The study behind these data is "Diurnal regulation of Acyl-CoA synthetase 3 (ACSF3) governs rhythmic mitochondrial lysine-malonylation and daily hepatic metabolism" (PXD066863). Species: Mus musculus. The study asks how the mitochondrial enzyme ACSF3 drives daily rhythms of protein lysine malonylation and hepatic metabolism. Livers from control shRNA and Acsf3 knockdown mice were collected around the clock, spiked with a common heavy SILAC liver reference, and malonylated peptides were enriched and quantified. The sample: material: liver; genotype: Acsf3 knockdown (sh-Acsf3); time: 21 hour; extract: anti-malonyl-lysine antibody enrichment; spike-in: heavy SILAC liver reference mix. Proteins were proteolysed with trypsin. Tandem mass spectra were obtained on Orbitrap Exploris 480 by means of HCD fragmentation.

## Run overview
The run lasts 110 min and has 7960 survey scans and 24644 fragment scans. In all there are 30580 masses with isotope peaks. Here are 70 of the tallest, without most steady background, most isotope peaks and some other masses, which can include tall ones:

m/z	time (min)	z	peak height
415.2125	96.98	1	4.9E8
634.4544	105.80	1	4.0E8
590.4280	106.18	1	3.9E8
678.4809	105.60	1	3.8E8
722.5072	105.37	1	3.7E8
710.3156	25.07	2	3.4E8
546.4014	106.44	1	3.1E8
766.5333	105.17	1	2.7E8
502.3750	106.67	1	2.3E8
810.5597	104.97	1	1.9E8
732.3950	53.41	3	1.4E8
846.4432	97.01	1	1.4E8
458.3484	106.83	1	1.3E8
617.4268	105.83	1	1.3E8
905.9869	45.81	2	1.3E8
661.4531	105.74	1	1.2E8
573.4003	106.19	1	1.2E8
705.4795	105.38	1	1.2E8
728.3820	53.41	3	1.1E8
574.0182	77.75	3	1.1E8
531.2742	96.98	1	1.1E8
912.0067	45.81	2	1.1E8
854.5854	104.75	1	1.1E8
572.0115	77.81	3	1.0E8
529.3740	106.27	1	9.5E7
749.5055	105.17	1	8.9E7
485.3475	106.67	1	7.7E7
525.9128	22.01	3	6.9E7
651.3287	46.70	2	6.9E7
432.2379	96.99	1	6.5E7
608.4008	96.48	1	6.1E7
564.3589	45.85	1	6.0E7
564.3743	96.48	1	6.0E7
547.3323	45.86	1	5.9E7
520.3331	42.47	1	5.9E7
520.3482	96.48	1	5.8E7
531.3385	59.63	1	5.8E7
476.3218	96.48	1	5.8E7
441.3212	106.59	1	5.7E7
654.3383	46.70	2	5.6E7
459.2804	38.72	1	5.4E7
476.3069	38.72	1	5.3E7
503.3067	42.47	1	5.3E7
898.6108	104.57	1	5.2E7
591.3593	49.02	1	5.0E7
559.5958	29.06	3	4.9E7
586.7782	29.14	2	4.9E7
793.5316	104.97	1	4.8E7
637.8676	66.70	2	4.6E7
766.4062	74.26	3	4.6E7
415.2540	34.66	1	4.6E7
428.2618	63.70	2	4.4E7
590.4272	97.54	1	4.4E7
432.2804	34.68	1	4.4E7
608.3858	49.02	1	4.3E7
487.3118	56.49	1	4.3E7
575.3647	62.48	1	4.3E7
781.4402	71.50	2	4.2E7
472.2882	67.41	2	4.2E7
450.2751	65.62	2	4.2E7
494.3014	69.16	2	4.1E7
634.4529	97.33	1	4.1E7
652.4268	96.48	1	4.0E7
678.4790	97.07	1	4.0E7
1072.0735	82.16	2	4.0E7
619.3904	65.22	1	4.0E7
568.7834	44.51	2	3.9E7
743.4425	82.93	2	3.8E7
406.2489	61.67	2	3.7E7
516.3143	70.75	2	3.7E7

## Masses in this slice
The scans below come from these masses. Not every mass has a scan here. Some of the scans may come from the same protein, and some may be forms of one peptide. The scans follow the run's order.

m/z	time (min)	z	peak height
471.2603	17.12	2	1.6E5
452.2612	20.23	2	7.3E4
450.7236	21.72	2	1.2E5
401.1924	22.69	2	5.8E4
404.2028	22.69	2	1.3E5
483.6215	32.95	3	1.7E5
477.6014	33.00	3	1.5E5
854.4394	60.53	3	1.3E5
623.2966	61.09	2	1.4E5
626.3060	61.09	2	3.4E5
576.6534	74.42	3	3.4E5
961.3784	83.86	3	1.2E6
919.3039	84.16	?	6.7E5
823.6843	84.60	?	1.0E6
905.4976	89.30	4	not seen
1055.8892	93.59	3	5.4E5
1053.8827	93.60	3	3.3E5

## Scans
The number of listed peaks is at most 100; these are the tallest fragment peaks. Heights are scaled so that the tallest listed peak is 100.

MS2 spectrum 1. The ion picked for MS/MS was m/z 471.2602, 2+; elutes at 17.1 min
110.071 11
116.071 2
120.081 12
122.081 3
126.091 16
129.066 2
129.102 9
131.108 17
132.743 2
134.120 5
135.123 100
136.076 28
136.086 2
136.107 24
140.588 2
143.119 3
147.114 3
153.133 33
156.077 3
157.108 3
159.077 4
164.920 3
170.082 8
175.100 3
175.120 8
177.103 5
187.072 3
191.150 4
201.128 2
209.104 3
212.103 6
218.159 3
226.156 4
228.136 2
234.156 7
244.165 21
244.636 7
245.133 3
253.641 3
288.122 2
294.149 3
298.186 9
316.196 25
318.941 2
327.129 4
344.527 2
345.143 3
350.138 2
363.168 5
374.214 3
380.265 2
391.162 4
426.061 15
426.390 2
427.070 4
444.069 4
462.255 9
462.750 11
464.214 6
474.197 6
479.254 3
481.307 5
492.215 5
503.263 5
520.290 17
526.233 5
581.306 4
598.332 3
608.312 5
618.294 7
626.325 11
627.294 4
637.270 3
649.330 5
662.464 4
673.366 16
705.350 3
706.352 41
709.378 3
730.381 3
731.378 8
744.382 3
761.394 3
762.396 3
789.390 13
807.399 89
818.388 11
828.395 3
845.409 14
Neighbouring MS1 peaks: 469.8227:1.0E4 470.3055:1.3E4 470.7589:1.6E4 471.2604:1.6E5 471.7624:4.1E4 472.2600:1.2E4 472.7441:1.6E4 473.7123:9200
Assigned peaks: y1+ +K[+6.0201] = 153.133; y2+ +Y = 316.196; y4+ +GF = 520.290; y5+ +E = 649.330; y6+ +G = 706.352; y7+ +T = 807.399; b5+ = 479.254; b6+ +F = 626.325; b7+ +Y = 789.390; y1-H2O+ = 135.123; y1-NH3+ = 136.107; y2-H2O+ = 298.186; y4-NH3+ = 503.263; b2-H2O+ = 218.159; b6-H2O+ = 608.312; a6+ = 598.332; a7+ = 761.394; precursor-H2O++ = 462.255; precursor-NH3++ = 462.750; int TG = 159.077; int GE = 187.072; int TGEG = 345.143; int GEGF = 391.162; imm(F) = 120.081; imm(Y) = 136.076
Peptide matches: {"K[+6.0201]TGEGFYK[+6.0201]": "99%"}
From: Hydroxyacyl-coenzyme A dehydrogenase, mitochondrial (Hadh, Q61425)

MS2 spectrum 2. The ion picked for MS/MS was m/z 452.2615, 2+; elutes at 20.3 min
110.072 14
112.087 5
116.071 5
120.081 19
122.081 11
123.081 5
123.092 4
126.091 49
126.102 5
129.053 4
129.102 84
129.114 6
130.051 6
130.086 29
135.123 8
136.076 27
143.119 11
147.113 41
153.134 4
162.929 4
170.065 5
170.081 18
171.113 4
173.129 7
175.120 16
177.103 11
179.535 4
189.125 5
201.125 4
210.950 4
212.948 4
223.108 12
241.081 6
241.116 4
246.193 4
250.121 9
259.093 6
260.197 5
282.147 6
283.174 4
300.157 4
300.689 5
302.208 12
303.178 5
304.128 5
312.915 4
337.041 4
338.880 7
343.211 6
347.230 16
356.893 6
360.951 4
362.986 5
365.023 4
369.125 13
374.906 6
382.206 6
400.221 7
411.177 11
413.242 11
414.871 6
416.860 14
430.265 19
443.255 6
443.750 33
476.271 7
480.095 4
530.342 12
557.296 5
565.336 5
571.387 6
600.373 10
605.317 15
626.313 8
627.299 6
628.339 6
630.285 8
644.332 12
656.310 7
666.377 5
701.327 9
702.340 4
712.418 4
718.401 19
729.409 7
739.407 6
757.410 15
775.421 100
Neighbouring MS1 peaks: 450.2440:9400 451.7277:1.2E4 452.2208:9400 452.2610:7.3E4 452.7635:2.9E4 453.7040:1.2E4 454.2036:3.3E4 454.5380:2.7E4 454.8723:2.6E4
Assigned peaks: y1+ +K = 147.113; y2+ +L = 260.197; y3+ +S = 347.230; y4+ +E = 476.271; y5+ +E = 605.317; y6+ +I = 718.401; y7+ +G = 775.421; b5+ = 557.296; b6+ +S = 644.332; b7+ +L = 757.410; y1-H2O+ = 129.102; y1-NH3+ = 130.086; b6-H2O+ = 626.313; b6-NH3+ = 627.299; b7-H2O+ = 739.407; precursor-H2O++ = 443.255; precursor-NH3++ = 443.750; int GIE-H2O = 282.147; int GIE = 300.157
Peptide matches: {"KGIEESLK": "99%"}
From: Hydroxyacyl-coenzyme A dehydrogenase, mitochondrial (Hadh, Q61425)

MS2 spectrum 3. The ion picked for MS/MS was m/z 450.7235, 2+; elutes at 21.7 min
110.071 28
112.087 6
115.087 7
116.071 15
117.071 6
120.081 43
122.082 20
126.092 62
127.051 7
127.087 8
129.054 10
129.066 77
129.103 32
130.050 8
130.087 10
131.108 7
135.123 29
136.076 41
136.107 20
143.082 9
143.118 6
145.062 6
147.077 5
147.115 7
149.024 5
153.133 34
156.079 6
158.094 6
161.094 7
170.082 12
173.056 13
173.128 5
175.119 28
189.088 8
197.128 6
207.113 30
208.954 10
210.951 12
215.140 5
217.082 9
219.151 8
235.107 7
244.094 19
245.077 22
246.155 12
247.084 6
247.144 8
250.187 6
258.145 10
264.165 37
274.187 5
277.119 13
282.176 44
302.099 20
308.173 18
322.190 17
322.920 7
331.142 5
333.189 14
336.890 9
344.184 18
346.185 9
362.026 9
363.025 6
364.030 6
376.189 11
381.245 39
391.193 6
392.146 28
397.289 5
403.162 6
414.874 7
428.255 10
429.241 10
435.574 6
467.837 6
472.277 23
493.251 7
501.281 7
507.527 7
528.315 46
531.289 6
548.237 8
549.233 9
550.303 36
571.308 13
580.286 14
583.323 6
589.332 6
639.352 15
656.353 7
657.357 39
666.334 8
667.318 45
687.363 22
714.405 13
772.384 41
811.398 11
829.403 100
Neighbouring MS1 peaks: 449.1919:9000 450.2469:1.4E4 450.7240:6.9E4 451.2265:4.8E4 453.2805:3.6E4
Assigned peaks: y1+ +K[+6.0201] = 153.133; y2+ +E = 282.176; y3+ +V = 381.245; y4+ +F = 528.315; y5+ +E = 657.357; y6+ +D = 772.384; y7+ +G = 829.403; b2+ +AG = 129.066; b3+ +D = 244.094; y1-H2O+ = 135.123; y1-NH3+ = 136.107; y2-H2O+ = 264.165; y5-H2O+ = 639.352; y7-H2O+ = 811.398; int GDE = 302.099; int EFV = 376.189; int DEF = 392.146; imm(F) = 120.081
Peptide matches: {"AGDEFVEK[+6.0201]": "99%"}
From: Hydroxyacyl-coenzyme A dehydrogenase, mitochondrial (Hadh, Q61425)

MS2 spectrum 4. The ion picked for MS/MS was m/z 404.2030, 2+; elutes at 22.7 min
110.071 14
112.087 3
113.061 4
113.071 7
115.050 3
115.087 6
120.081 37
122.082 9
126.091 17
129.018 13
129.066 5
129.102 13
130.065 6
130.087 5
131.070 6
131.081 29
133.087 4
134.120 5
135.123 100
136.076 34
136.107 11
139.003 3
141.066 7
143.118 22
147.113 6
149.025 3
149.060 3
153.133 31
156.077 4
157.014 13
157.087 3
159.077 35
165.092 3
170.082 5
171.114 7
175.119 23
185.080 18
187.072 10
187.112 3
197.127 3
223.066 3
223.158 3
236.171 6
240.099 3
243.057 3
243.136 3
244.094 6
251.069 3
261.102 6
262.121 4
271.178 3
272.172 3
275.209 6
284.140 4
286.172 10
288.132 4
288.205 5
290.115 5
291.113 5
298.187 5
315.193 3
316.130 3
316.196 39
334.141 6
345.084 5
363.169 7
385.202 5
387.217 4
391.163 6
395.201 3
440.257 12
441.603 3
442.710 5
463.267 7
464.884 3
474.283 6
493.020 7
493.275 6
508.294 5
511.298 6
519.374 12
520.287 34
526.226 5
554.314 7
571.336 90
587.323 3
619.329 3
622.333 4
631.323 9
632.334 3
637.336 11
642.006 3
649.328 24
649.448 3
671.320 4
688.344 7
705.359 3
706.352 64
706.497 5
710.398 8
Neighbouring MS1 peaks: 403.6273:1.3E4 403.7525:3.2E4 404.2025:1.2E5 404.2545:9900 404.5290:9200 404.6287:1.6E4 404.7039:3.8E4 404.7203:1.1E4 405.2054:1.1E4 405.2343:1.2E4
Relative to scan 1, this peptide measures about 134.11 Da lighter. Shared peaks include that scan's y1+, y2+, y4+, y5+ and y6+.
Assigned peaks: y1+ +K[+6.0201] = 153.133; y2+ +Y = 316.196; y3+ +F = 463.267; y4+ +G = 520.287; y5+ +E = 649.328; y6+ +G = 706.352; b2+ +TG = 159.077; y1-H2O+ = 135.123; y1-NH3+ = 136.107; y2-H2O+ = 298.187; y5-H2O+ = 631.323; y6-H2O+ = 688.344; b2-H2O+ = 141.066; a2+ = 131.081; precursor-H2O++ = 395.201; int GEG = 244.094; int EGF-H2O = 316.130; int EGF = 334.141; int GEGF = 391.163; imm(F) = 120.081; imm(Y) = 136.076
Peptide matches: {"TGEGFYK[+6.0201]": "99%"}
From: Hydroxyacyl-coenzyme A dehydrogenase, mitochondrial (Hadh, Q61425)

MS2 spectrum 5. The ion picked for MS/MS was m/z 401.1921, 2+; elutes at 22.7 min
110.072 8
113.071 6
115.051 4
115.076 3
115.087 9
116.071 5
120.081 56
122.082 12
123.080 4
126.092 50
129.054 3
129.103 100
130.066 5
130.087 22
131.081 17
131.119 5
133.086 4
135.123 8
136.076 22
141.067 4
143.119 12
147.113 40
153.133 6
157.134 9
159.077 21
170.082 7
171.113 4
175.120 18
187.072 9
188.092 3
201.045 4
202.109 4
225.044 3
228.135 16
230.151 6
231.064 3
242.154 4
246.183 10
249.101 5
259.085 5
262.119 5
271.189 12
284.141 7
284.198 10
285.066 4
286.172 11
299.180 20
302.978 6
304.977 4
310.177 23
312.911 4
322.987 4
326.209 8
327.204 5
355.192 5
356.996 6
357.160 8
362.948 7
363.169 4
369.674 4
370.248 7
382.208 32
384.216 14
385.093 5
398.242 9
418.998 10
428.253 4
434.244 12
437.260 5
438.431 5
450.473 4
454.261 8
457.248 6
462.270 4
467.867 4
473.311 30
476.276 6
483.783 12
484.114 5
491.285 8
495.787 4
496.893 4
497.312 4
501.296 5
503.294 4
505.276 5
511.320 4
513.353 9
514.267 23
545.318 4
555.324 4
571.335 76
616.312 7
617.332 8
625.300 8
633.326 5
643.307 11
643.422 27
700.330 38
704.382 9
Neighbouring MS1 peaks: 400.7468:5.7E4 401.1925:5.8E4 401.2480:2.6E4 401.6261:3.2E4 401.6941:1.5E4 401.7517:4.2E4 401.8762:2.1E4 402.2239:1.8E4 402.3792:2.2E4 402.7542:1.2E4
Against scan 4, the neutral mass is about 6.02 Da lighter. Recurring here: scan 4's b2+. Moved by the same mass: scan 4's y1+ to 147.113, y2+ to 310.177, y3+ to 457.248, y4+ to 514.267, y5+ to 643.307.
Assigned peaks: y1+ +K = 147.113; y2+ +Y = 310.177; y3+ +F = 457.248; y4+ +G = 514.267; y5+ +E = 643.307; y6+ +G = 700.330; b2+ +TG = 159.077; y1-H2O+ = 129.103; y1-NH3+ = 130.087; y5-H2O+ = 625.300; b2-H2O+ = 141.067; a2+ = 131.081; imm(F) = 120.081; imm(Y) = 136.076
Peptide matches: {"TGEGFYK": "99%"}
From: Hydroxyacyl-coenzyme A dehydrogenase, mitochondrial (Hadh, Q61425)

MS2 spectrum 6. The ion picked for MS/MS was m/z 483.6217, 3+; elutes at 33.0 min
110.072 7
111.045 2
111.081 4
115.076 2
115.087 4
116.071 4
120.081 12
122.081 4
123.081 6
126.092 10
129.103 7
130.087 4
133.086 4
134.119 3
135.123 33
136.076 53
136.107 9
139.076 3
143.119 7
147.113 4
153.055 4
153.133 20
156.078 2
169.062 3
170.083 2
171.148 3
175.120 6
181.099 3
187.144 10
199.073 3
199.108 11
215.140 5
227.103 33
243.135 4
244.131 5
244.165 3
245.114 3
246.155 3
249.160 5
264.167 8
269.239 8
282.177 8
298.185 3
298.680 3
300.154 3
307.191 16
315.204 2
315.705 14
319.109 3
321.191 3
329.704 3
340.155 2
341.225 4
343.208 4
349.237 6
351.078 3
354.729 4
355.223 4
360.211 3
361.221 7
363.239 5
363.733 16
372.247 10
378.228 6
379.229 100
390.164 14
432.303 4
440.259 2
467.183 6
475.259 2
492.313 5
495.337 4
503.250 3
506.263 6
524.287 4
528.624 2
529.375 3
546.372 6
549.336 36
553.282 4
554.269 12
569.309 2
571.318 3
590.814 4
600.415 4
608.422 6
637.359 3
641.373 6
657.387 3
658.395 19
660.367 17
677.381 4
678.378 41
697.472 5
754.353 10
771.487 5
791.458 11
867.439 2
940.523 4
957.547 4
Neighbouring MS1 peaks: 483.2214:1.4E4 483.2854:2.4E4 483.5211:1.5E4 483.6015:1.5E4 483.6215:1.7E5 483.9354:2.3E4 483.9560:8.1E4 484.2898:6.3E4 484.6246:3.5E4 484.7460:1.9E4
Assigned peaks: y1+ +K[+6.0201] = 153.133; y2+ +E = 282.177; y3+ +P = 379.229; y4+ +L = 492.313; y5+ +G = 549.336; y6+ +E = 678.378; y7+ +L = 791.458; y10++ +PEY = 590.814; b2+ +K[+6.0201]K[+6.0201] = 269.239; b2++ = 135.123; b4+ +PE = 495.337; b5+ +Y = 658.395; b5++ = 329.704; b6+ +L = 771.487; b8+ +EG = 957.547; y1-NH3+ = 136.107; y2-H2O+ = 264.167; y3-H2O+ = 361.221; y6-H2O+ = 660.367; b5-NH3+ = 641.373; b5-NH3++ = 321.191; b8-NH3+ = 940.523; int PE-CO = 199.108; int LE-CO = 215.140; int PE = 227.103; int LE = 243.135; int LEG = 300.154; int PEY = 390.164; int PEYL = 503.250; int K[+6.0201]PEY = 524.287; imm(Y) = 136.076
Peptide matches: {"K[+6.0201]K[+6.0201]PEYLEGLPEK[+6.0201]": "99%"}
From: Glutathione S-transferase Mu 2 (Gstm2, P15626)

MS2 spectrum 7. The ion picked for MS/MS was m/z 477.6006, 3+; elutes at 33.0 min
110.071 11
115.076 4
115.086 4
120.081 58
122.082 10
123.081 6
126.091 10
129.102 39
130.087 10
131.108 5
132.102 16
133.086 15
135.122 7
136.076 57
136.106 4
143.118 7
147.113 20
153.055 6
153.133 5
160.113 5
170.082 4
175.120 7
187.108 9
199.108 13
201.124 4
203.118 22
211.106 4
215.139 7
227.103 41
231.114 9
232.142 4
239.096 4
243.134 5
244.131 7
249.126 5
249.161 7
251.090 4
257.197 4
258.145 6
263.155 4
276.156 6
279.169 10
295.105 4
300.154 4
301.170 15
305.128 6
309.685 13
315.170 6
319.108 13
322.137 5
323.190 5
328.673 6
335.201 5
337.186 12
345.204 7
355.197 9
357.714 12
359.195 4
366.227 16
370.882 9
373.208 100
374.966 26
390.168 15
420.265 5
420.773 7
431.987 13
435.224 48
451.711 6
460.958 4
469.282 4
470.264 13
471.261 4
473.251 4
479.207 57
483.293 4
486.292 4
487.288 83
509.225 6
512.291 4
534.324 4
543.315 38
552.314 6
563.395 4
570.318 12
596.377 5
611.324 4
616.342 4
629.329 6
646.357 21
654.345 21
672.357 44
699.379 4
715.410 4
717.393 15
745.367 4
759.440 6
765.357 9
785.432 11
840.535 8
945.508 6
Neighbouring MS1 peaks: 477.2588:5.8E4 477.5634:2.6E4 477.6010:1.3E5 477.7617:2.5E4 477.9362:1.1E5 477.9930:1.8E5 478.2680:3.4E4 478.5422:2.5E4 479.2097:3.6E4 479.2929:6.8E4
Assigned peaks: y1+ +K = 147.113; y2+ +E = 276.156; y3+ +P = 373.208; y3++ = 187.108; y4+ +L = 486.292; y5+ +G = 543.315; y6+ +E = 672.357; b2+ +KK = 257.197; b2++ = 129.102; b4+ +PE = 483.293; b5+ +Y = 646.357; b6+ +L = 759.440; b8+ +EG = 945.508; b8++ = 473.251; y1-NH3+ = 130.087; y2-H2O+ = 258.145; y3-H2O+ = 355.197; y5-H2O++ = 263.155; y6-H2O+ = 654.345; b5-NH3+ = 629.329; b5-NH3++ = 315.170; int LEG = 300.154; int PEY = 390.168; imm(Y) = 136.076
Peptide matches: {"KKPEYLEGLPEK": "99%"}
From: Glutathione S-transferase Mu 2 (Gstm2, P15626)

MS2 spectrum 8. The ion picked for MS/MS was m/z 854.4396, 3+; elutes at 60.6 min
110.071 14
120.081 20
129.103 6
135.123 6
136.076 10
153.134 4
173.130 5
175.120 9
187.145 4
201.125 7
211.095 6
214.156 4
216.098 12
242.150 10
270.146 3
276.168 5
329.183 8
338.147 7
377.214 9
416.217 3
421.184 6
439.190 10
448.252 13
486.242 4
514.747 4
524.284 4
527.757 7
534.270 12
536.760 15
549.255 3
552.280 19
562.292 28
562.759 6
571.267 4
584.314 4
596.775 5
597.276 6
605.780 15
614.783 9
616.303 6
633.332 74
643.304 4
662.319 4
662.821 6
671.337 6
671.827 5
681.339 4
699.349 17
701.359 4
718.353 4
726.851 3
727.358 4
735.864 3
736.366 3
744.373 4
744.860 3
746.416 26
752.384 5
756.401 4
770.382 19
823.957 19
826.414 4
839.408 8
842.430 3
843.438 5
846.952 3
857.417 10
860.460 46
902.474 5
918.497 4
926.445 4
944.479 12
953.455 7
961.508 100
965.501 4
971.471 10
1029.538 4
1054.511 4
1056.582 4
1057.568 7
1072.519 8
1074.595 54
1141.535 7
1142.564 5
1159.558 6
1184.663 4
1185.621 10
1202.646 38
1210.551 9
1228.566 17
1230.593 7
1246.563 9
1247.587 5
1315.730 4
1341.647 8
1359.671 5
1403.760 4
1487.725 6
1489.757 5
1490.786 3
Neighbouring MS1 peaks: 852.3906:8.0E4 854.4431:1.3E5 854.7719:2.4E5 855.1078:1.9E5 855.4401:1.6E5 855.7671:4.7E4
Assigned peaks: y1+ +R = 175.120; y2+ +T = 276.168; y3+ +T = 377.214; y4+ +A = 448.252; y5+ +N = 562.292; y6+ +A = 633.332; y7+ +I = 746.416; y8+ +N = 860.460; y9+ +T = 961.508; y10+ +I = 1074.595; y11+ +Q = 1202.646; y12+ +L = 1315.730; b3+ +AEH = 338.147; b4+ +T = 439.190; b5+ +I = 552.280; b6+ +F = 699.349; b7+ +A = 770.382; b8+ +S = 857.417; b9+ +N = 971.471; b9++ = 486.242; b10+ +T = 1072.519; b10++ = 536.760; b11+ +S = 1159.558; b12+ +S = 1246.563; b13+ +L = 1359.671; b14+ +Q = 1487.725; b14++ = 744.373; y6-NH3+ = 616.303; y8-NH3+ = 843.438; y9-NH3+ = 944.479; y10-H2O+ = 1056.582; y10-NH3+ = 1057.568; y11-NH3+ = 1185.621; b4-H2O+ = 421.184; b4-H2O++ = 211.095; b5-H2O+ = 534.270; b6-H2O+ = 681.339; b7-H2O+ = 752.384; b8-H2O+ = 839.408; b9-H2O+ = 953.455; b10-H2O+ = 1054.511; b10-H2O++ = 527.757; b11-H2O+ = 1141.535; b11-H2O++ = 571.267; b12-H2O+ = 1228.566; b12-H2O++ = 614.783; b13-H2O+ = 1341.647; b13-H2O++ = 671.337; b13-NH3++ = 671.827; b16-H2O++ = 842.430; a5+ = 524.284; int SL-CO = 173.130; int SL = 201.125; int LQ-CO = 214.156; int NT = 216.098; int LQ = 242.150; int SLQ = 329.183; int SSLQ = 416.217; imm(H) = 110.071; imm(F) = 120.081
Peptide matches: {"AEHTIFASNTSSLQITNIANATTR": "99%"}
From: Hydroxyacyl-coenzyme A dehydrogenase, mitochondrial (Hadh, Q61425)

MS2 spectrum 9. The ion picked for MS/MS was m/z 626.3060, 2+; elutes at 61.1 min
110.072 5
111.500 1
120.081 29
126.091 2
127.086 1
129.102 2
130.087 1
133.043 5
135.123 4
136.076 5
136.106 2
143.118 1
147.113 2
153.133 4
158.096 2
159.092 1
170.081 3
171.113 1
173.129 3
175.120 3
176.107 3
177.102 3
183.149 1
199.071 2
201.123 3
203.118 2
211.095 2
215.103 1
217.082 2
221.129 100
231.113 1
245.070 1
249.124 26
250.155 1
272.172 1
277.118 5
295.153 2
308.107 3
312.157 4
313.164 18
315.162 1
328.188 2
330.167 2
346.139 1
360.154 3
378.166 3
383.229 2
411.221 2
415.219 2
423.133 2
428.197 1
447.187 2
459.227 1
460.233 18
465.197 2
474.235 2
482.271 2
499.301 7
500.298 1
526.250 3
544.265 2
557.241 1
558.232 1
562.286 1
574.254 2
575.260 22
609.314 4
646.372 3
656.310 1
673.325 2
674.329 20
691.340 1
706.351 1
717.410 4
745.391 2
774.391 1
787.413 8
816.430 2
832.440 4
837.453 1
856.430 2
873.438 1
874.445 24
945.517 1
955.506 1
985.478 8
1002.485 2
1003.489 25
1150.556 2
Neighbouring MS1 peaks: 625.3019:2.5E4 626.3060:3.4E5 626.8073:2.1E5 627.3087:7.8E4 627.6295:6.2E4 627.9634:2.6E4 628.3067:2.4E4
Assigned peaks: y1+ +K[+6.0201] = 153.133; y2+ +C[+57.0215] = 313.164; y3+ +F = 460.233; y4+ +D = 575.260; y5+ +V = 674.329; y6+ +L = 787.413; y7+ +S = 874.445; y8+ +E = 1003.489; y9+ +F = 1150.556; b2+ +TF = 249.124; b3+ +E = 378.166; b4+ +S = 465.197; y1-H2O+ = 135.123; y1-NH3+ = 136.106; y2-H2O+ = 295.153; y4-NH3+ = 558.232; y7-H2O+ = 856.430; y8-H2O+ = 985.478; b2-H2O+ = 231.113; b3-H2O+ = 360.154; b4-H2O+ = 447.187; a2+ = 221.129; int SL-CO = 173.129; int ES-H2O = 199.071; int SL = 201.123; int VD = 215.103; int ES = 217.082; int FE = 277.118; int FC[+57.0215] = 308.107; int ESL-H2O = 312.157; int LVD = 328.188; int ESL = 330.167; int SLVD = 415.219; int DFC[+57.0215] = 423.133; imm(F) = 120.081; imm(C(cam)) = 133.043
Peptide matches: {"TFESLVDFC[+57.0215]K[+6.0201]": "99%"}
From: Hydroxyacyl-coenzyme A dehydrogenase, mitochondrial (Hadh, Q61425)

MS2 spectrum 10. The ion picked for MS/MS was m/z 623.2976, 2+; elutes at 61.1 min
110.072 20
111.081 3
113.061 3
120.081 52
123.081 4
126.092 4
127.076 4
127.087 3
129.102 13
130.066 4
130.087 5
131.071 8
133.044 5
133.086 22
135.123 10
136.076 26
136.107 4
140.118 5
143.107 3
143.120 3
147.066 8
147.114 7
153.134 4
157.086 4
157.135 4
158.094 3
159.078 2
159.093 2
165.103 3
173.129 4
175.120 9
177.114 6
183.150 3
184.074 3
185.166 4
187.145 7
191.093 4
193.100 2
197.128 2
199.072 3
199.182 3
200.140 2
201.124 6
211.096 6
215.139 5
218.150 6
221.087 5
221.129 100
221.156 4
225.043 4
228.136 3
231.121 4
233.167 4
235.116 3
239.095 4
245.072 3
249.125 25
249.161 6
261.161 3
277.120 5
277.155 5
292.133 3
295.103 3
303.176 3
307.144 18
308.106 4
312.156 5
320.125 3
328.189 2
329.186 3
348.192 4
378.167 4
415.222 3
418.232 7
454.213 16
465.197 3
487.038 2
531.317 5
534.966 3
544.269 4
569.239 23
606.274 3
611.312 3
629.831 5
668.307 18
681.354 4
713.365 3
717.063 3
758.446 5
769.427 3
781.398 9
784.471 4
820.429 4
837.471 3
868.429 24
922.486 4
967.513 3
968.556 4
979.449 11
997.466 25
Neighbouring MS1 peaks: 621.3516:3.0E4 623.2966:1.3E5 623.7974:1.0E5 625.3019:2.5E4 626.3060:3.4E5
Relative to scan 9, the neutral mass is about 6.02 Da lighter. Shared peaks include scan 9's b2+, b3+ and b4+. Moved by the same mass: that scan's y1+ to 147.114, y2+ to 307.144, y3+ to 454.213, y4+ to 569.239, y5+ to 668.307.
Assigned peaks: y1+ +K = 147.114; y2+ +C[+57.0215] = 307.144; y3+ +F = 454.213; y4+ +D = 569.239; y5+ +V = 668.307; y6+ +L = 781.398; y7+ +S = 868.429; y8+ +E = 997.466; b2+ +TF = 249.125; b3+ +E = 378.167; b4+ +S = 465.197; y1-H2O+ = 129.102; y1-NH3+ = 130.087; y8-H2O+ = 979.449; a2+ = 221.129; int SL-CO = 173.129; int SL = 201.124; int FE = 277.120; int FC[+57.0215] = 308.106; int LVD = 328.189; int SLVD = 415.222; imm(F) = 120.081; imm(C(cam)) = 133.044
Peptide matches: {"TFESLVDFC[+57.0215]K": "99%"}
From: Hydroxyacyl-coenzyme A dehydrogenase, mitochondrial (Hadh, Q61425)

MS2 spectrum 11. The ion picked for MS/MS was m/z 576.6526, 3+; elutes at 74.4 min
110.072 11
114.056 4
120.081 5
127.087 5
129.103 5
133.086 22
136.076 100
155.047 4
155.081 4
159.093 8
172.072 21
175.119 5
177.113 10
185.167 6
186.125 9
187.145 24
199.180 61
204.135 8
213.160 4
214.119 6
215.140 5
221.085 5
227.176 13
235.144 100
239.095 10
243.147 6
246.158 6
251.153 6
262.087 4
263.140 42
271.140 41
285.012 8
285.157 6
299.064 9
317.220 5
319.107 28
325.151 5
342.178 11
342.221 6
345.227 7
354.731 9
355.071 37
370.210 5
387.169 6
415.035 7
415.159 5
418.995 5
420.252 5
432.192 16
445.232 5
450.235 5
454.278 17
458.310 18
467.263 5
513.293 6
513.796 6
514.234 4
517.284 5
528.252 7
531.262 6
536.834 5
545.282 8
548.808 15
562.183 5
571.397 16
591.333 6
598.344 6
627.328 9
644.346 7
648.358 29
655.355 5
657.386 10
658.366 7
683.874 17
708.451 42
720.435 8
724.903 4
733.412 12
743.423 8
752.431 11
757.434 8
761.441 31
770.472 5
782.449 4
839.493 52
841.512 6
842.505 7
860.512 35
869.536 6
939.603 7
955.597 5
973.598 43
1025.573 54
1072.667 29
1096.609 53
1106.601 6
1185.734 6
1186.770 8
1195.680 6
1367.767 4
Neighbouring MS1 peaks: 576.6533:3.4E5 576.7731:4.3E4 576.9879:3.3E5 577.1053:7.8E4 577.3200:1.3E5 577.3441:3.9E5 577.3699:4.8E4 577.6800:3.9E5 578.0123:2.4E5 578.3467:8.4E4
Assigned peaks: y1+ +R = 175.119; y2+ +A = 246.158; y3+ +V = 345.227; y4+ +L = 458.310; y5+ +I = 571.397; y6+ +H = 708.451; y6++ = 354.731; y7+ +M = 839.493; y7++ = 420.252; y8+ +W = 1025.573; y8++ = 513.293; y9+ +A = 1096.609; y9++ = 548.808; y10+ +V = 1195.680; y10++ = 598.344; y11++ +N = 655.355; y12++ +G = 683.874; y13++ +V = 733.412; b2+ +VY = 263.140; y13-NH3++ = 724.903; a2+ = 235.144; int GN = 172.072; int LV-CO = 185.167; int NV-CO = 186.125; int LV = 213.160; int NV = 214.119; int HI = 251.153; int VGN = 271.140; int NVA = 285.157; int GNVA = 342.178; int VGNV = 370.210; imm(H) = 110.072; imm(Y) = 136.076; imm(W) = 159.093; y8++ M+1 = 513.796
Peptide matches: {"VYVGNVAWMHILVAR": "99%"}
From: 3 beta-hydroxysteroid dehydrogenase type 7 (Hsd3b7, Q9EQC1)
Apparently also in the isolation window: LLGNM[+15.9949]IVIVLGHHLGK/3 at m/z 577.34, with y2+ = 204.135; b2+ = 227.176; y3+ = 317.220; y4+ = 454.278; y6+ = 648.358; b6+ = 658.366; b7+ = 757.434; y7+ = 761.441; y8+ = 860.512; y9+ = 973.598; y10+ = 1072.667

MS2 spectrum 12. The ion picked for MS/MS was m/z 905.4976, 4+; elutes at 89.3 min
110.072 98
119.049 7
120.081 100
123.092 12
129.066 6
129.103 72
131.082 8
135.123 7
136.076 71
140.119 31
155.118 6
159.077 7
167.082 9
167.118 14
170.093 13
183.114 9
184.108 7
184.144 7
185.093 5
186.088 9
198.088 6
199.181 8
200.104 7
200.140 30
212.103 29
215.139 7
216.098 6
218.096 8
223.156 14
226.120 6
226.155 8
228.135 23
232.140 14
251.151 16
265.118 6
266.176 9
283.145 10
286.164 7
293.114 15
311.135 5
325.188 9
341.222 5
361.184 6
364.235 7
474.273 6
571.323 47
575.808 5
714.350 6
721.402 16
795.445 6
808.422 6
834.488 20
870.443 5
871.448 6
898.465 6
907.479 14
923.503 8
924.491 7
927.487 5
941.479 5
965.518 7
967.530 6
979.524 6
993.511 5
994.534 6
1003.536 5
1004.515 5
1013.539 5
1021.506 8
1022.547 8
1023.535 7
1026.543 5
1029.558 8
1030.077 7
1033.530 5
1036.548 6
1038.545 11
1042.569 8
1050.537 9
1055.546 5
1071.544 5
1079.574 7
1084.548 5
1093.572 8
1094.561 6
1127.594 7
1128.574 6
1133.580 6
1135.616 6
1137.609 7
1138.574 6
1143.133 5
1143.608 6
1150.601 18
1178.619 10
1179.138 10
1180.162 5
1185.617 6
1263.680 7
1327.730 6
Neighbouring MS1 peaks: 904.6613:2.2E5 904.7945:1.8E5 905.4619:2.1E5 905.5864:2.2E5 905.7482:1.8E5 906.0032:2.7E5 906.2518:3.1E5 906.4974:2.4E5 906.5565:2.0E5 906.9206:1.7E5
Assigned peaks: y7+ = 795.445; y8+ +Q = 923.503; y9+ +D = 1038.545; y10+ +V = 1137.609; y20++ = 1029.558; y22++ +QV = 1143.133; y27++ = 1327.730; b8+ = 721.402; b9+ +L = 834.488; b10+ +M = 965.518; b11+ +G = 1022.547; b12+ +A = 1093.572; b13+ +G = 1150.601; b13++ = 575.808; b14+ +I = 1263.680; b25++ = 1135.616; y1-H2O+ = 135.123; y9-NH3+ = 1021.506; b11-H2O+ = 1004.515; b18-NH3++ = 808.422; b23-H2O++ = 1026.543; int GAG = 186.088; int IGG = 228.135; imm(H) = 110.072
Peptide matches: {"HVTVIGGGLMGAGIAQVAAATGHTVVLVDQTEDILAK[+6.0201]": "90%"}
From: Hydroxyacyl-coenzyme A dehydrogenase, mitochondrial (Hadh, Q61425)

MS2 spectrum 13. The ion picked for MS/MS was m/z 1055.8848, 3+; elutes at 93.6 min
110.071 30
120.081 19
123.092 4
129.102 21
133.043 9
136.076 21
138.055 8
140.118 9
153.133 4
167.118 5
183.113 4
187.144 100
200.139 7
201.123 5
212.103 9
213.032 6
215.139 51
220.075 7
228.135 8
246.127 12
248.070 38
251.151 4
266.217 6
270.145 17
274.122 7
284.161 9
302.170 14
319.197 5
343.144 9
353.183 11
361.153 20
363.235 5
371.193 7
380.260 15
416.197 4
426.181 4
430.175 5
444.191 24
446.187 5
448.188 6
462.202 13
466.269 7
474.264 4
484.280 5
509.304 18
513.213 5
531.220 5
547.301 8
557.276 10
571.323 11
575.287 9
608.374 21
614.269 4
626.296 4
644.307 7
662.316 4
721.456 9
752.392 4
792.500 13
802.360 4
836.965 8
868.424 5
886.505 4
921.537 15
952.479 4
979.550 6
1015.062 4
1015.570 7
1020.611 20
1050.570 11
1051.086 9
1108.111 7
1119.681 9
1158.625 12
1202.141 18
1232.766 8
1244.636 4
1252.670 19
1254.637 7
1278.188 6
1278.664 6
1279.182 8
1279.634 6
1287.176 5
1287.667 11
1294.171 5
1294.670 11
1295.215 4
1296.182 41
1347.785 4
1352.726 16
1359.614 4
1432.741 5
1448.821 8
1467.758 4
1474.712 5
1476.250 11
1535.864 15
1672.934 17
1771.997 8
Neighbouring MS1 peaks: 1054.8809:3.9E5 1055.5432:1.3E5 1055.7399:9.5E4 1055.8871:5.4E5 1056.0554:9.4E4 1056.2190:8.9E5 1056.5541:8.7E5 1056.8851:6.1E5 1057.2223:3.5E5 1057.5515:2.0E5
Assigned peaks: y1+ +K[+6.0201] = 153.133; y2+ +L = 266.217; y3+ +N = 380.260; y4+ +E = 509.304; y5+ +V = 608.374; y6+ +I = 721.456; y7+ +A = 792.500; y8+ +E = 921.537; y9+ +V = 1020.611; y10+ +V = 1119.681; y11+ +L = 1232.766; y12+ +D = 1347.785; y13+ +T = 1448.821; y14+ +S = 1535.864; y15+ +H = 1672.934; y15++ = 836.965; y16+ +V = 1771.997; y16++ = 886.505; y18++ +SV = 979.550; y19++ +A = 1015.062; y21++ +DA = 1108.111; y22++ +T = 1158.625; y23++ +S = 1202.141; y24++ +T = 1252.670; y25++ +S = 1296.182; y26++ +L = 1352.726; y27++ +C[+57.0215] = 1432.741; y28++ +S = 1476.250; b2+ +TL = 215.139; b3+ +S = 302.170; b4+ +C[+57.0215] = 462.202; b5+ +L = 575.287; b6+ +S = 662.316; b25++ = 1279.634; y3-NH3+ = 363.235; y25-H2O++ = 1287.176; y25-NH3++ = 1287.667; y28-NH3++ = 1467.758; b3-H2O+ = 284.161; b4-H2O+ = 444.191; b5-H2O+ = 557.276; b6-H2O+ = 644.307; a2+ = 187.144; int LS-H2O = 183.113; int NL-CO = 200.139; int LS = 201.123; int SC[+57.0215]-CO = 220.075; int NL = 228.135; int C[+57.0215]L-CO = 246.127; int SC[+57.0215] = 248.070; int C[+57.0215]L = 274.122; int LSC[+57.0215]-H2O = 343.144; int LSC[+57.0215] = 361.153; int SC[+57.0215]LS = 448.188; imm(H) = 110.071; imm(C(cam)) = 133.043; y19++ M+1 = 1015.570
Peptide matches: {"TLSC[+57.0215]LSTSTDAASVVHSTDLVVEAIVENLK[+6.0201]": "99%"}
From: Hydroxyacyl-coenzyme A dehydrogenase, mitochondrial (Hadh, Q61425)

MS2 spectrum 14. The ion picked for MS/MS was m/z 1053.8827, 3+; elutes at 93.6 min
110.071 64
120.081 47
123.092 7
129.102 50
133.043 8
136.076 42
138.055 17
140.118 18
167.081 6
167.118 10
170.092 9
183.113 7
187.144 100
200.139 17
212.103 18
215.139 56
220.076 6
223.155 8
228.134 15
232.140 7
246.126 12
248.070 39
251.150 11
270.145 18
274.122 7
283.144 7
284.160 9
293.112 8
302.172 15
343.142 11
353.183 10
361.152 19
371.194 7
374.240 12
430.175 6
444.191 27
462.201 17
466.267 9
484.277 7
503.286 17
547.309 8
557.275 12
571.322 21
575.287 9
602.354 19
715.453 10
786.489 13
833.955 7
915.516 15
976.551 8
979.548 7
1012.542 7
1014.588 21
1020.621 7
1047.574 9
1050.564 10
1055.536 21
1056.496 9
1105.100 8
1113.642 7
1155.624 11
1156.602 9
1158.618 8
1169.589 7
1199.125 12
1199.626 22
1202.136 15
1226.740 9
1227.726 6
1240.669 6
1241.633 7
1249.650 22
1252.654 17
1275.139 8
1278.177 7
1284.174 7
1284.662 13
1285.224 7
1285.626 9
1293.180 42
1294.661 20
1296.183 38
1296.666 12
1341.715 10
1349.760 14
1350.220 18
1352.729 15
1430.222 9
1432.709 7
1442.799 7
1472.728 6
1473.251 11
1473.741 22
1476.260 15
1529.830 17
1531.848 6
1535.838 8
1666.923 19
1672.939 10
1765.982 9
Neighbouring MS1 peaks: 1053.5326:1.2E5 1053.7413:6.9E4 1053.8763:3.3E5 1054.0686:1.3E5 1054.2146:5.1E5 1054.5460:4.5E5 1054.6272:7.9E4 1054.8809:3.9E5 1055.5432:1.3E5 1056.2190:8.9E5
Compared with scan 13, this peptide measures about 6.01 Da lighter. The peaks in common include that scan's b2+, b3+, b4+ and b5+. Moved by the same mass: that scan's y4+ to 503.286, y5+ to 602.354, y8+ to 915.516, y9+ to 1014.588, y11+ to 1226.740.
Assigned peaks: y3+ +NLK = 374.240; y4+ +E = 503.286; y5+ +V = 602.354; y8+ +EAI = 915.516; y9+ +V = 1014.588; y10+ +V = 1113.642; y11+ +L = 1226.740; y13+ +TD = 1442.799; y14+ +S = 1529.830; y15+ +H = 1666.923; y15++ = 833.955; y16+ +V = 1765.982; y18++ +SV = 976.551; y20++ +AA = 1047.574; y21++ +D = 1105.100; y22++ +T = 1155.624; y23++ +S = 1199.125; y24++ +T = 1249.650; y25++ +S = 1293.180; y28++ +SC[+57.0215]L = 1473.251; b2+ +TL = 215.139; b3+ +S = 302.172; b4+ +C[+57.0215] = 462.201; b5+ +L = 575.287; y1-H2O+ = 129.102; y24-H2O++ = 1240.669; y25-H2O++ = 1284.174; y25-NH3++ = 1284.662; b3-H2O+ = 284.160; b4-H2O+ = 444.191; b5-H2O+ = 557.275; a2+ = 187.144; int NL-CO = 200.139; int SC[+57.0215]-CO = 220.076; int NL = 228.134; int C[+57.0215]L-CO = 246.126; int SC[+57.0215] = 248.070; int C[+57.0215]L = 274.122; int LSC[+57.0215]-H2O = 343.142; int LSC[+57.0215] = 361.152; imm(H) = 110.071; imm(C(cam)) = 133.043; y23++ M+1 = 1199.626; y28++ M+1 = 1473.741
Peptide matches: {"TLSC[+57.0215]LSTSTDAASVVHSTDLVVEAIVENLK": "90%"}
From: Hydroxyacyl-coenzyme A dehydrogenase, mitochondrial (Hadh, Q61425)

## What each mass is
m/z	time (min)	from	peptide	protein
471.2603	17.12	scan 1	K[+6.0201]TGEGFYK[+6.0201]	Hadh
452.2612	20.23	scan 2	KGIEESLK	Hadh
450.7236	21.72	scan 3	AGDEFVEK[+6.0201]	Hadh
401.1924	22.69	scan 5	TGEGFYK	Hadh
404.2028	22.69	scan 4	TGEGFYK[+6.0201]	Hadh
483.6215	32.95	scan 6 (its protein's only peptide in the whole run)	K[+6.0201]K[+6.0201]PEYLEGLPEK[+6.0201]	Gstm2 (rests on one peptide)
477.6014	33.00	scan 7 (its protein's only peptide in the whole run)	KKPEYLEGLPEK	Gstm2 (rests on one peptide)
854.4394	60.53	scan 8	AEHTIFASNTSSLQITNIANATTR	Hadh
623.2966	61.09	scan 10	TFESLVDFC[+57.0215]K	Hadh
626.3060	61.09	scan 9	TFESLVDFC[+57.0215]K[+6.0201]	Hadh
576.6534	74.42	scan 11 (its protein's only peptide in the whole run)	VYVGNVAWMHILVAR	Hsd3b7 (rests on one peptide)
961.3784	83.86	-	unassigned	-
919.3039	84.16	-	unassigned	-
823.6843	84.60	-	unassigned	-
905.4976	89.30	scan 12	HVTVIGGGLMGAGIAQVAAATGHTVVLVDQTEDILAK[+6.0201]	Hadh
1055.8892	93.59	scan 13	TLSC[+57.0215]LSTSTDAASVVHSTDLVVEAIVENLK[+6.0201]	Hadh
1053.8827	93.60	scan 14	TLSC[+57.0215]LSTSTDAASVVHSTDLVVEAIVENLK	Hadh

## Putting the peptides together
- Scans 1, 2, 3, 4, 5, 8, 9, 10, 12, 13 and 14: 8 peptides of Hydroxyacyl-coenzyme A dehydrogenase, mitochondrial (Hadh, Q61425). These scans cover residues 29-65, 68-75, 88-125, 139-162, 193-202 and 305-312 of its 314 residues.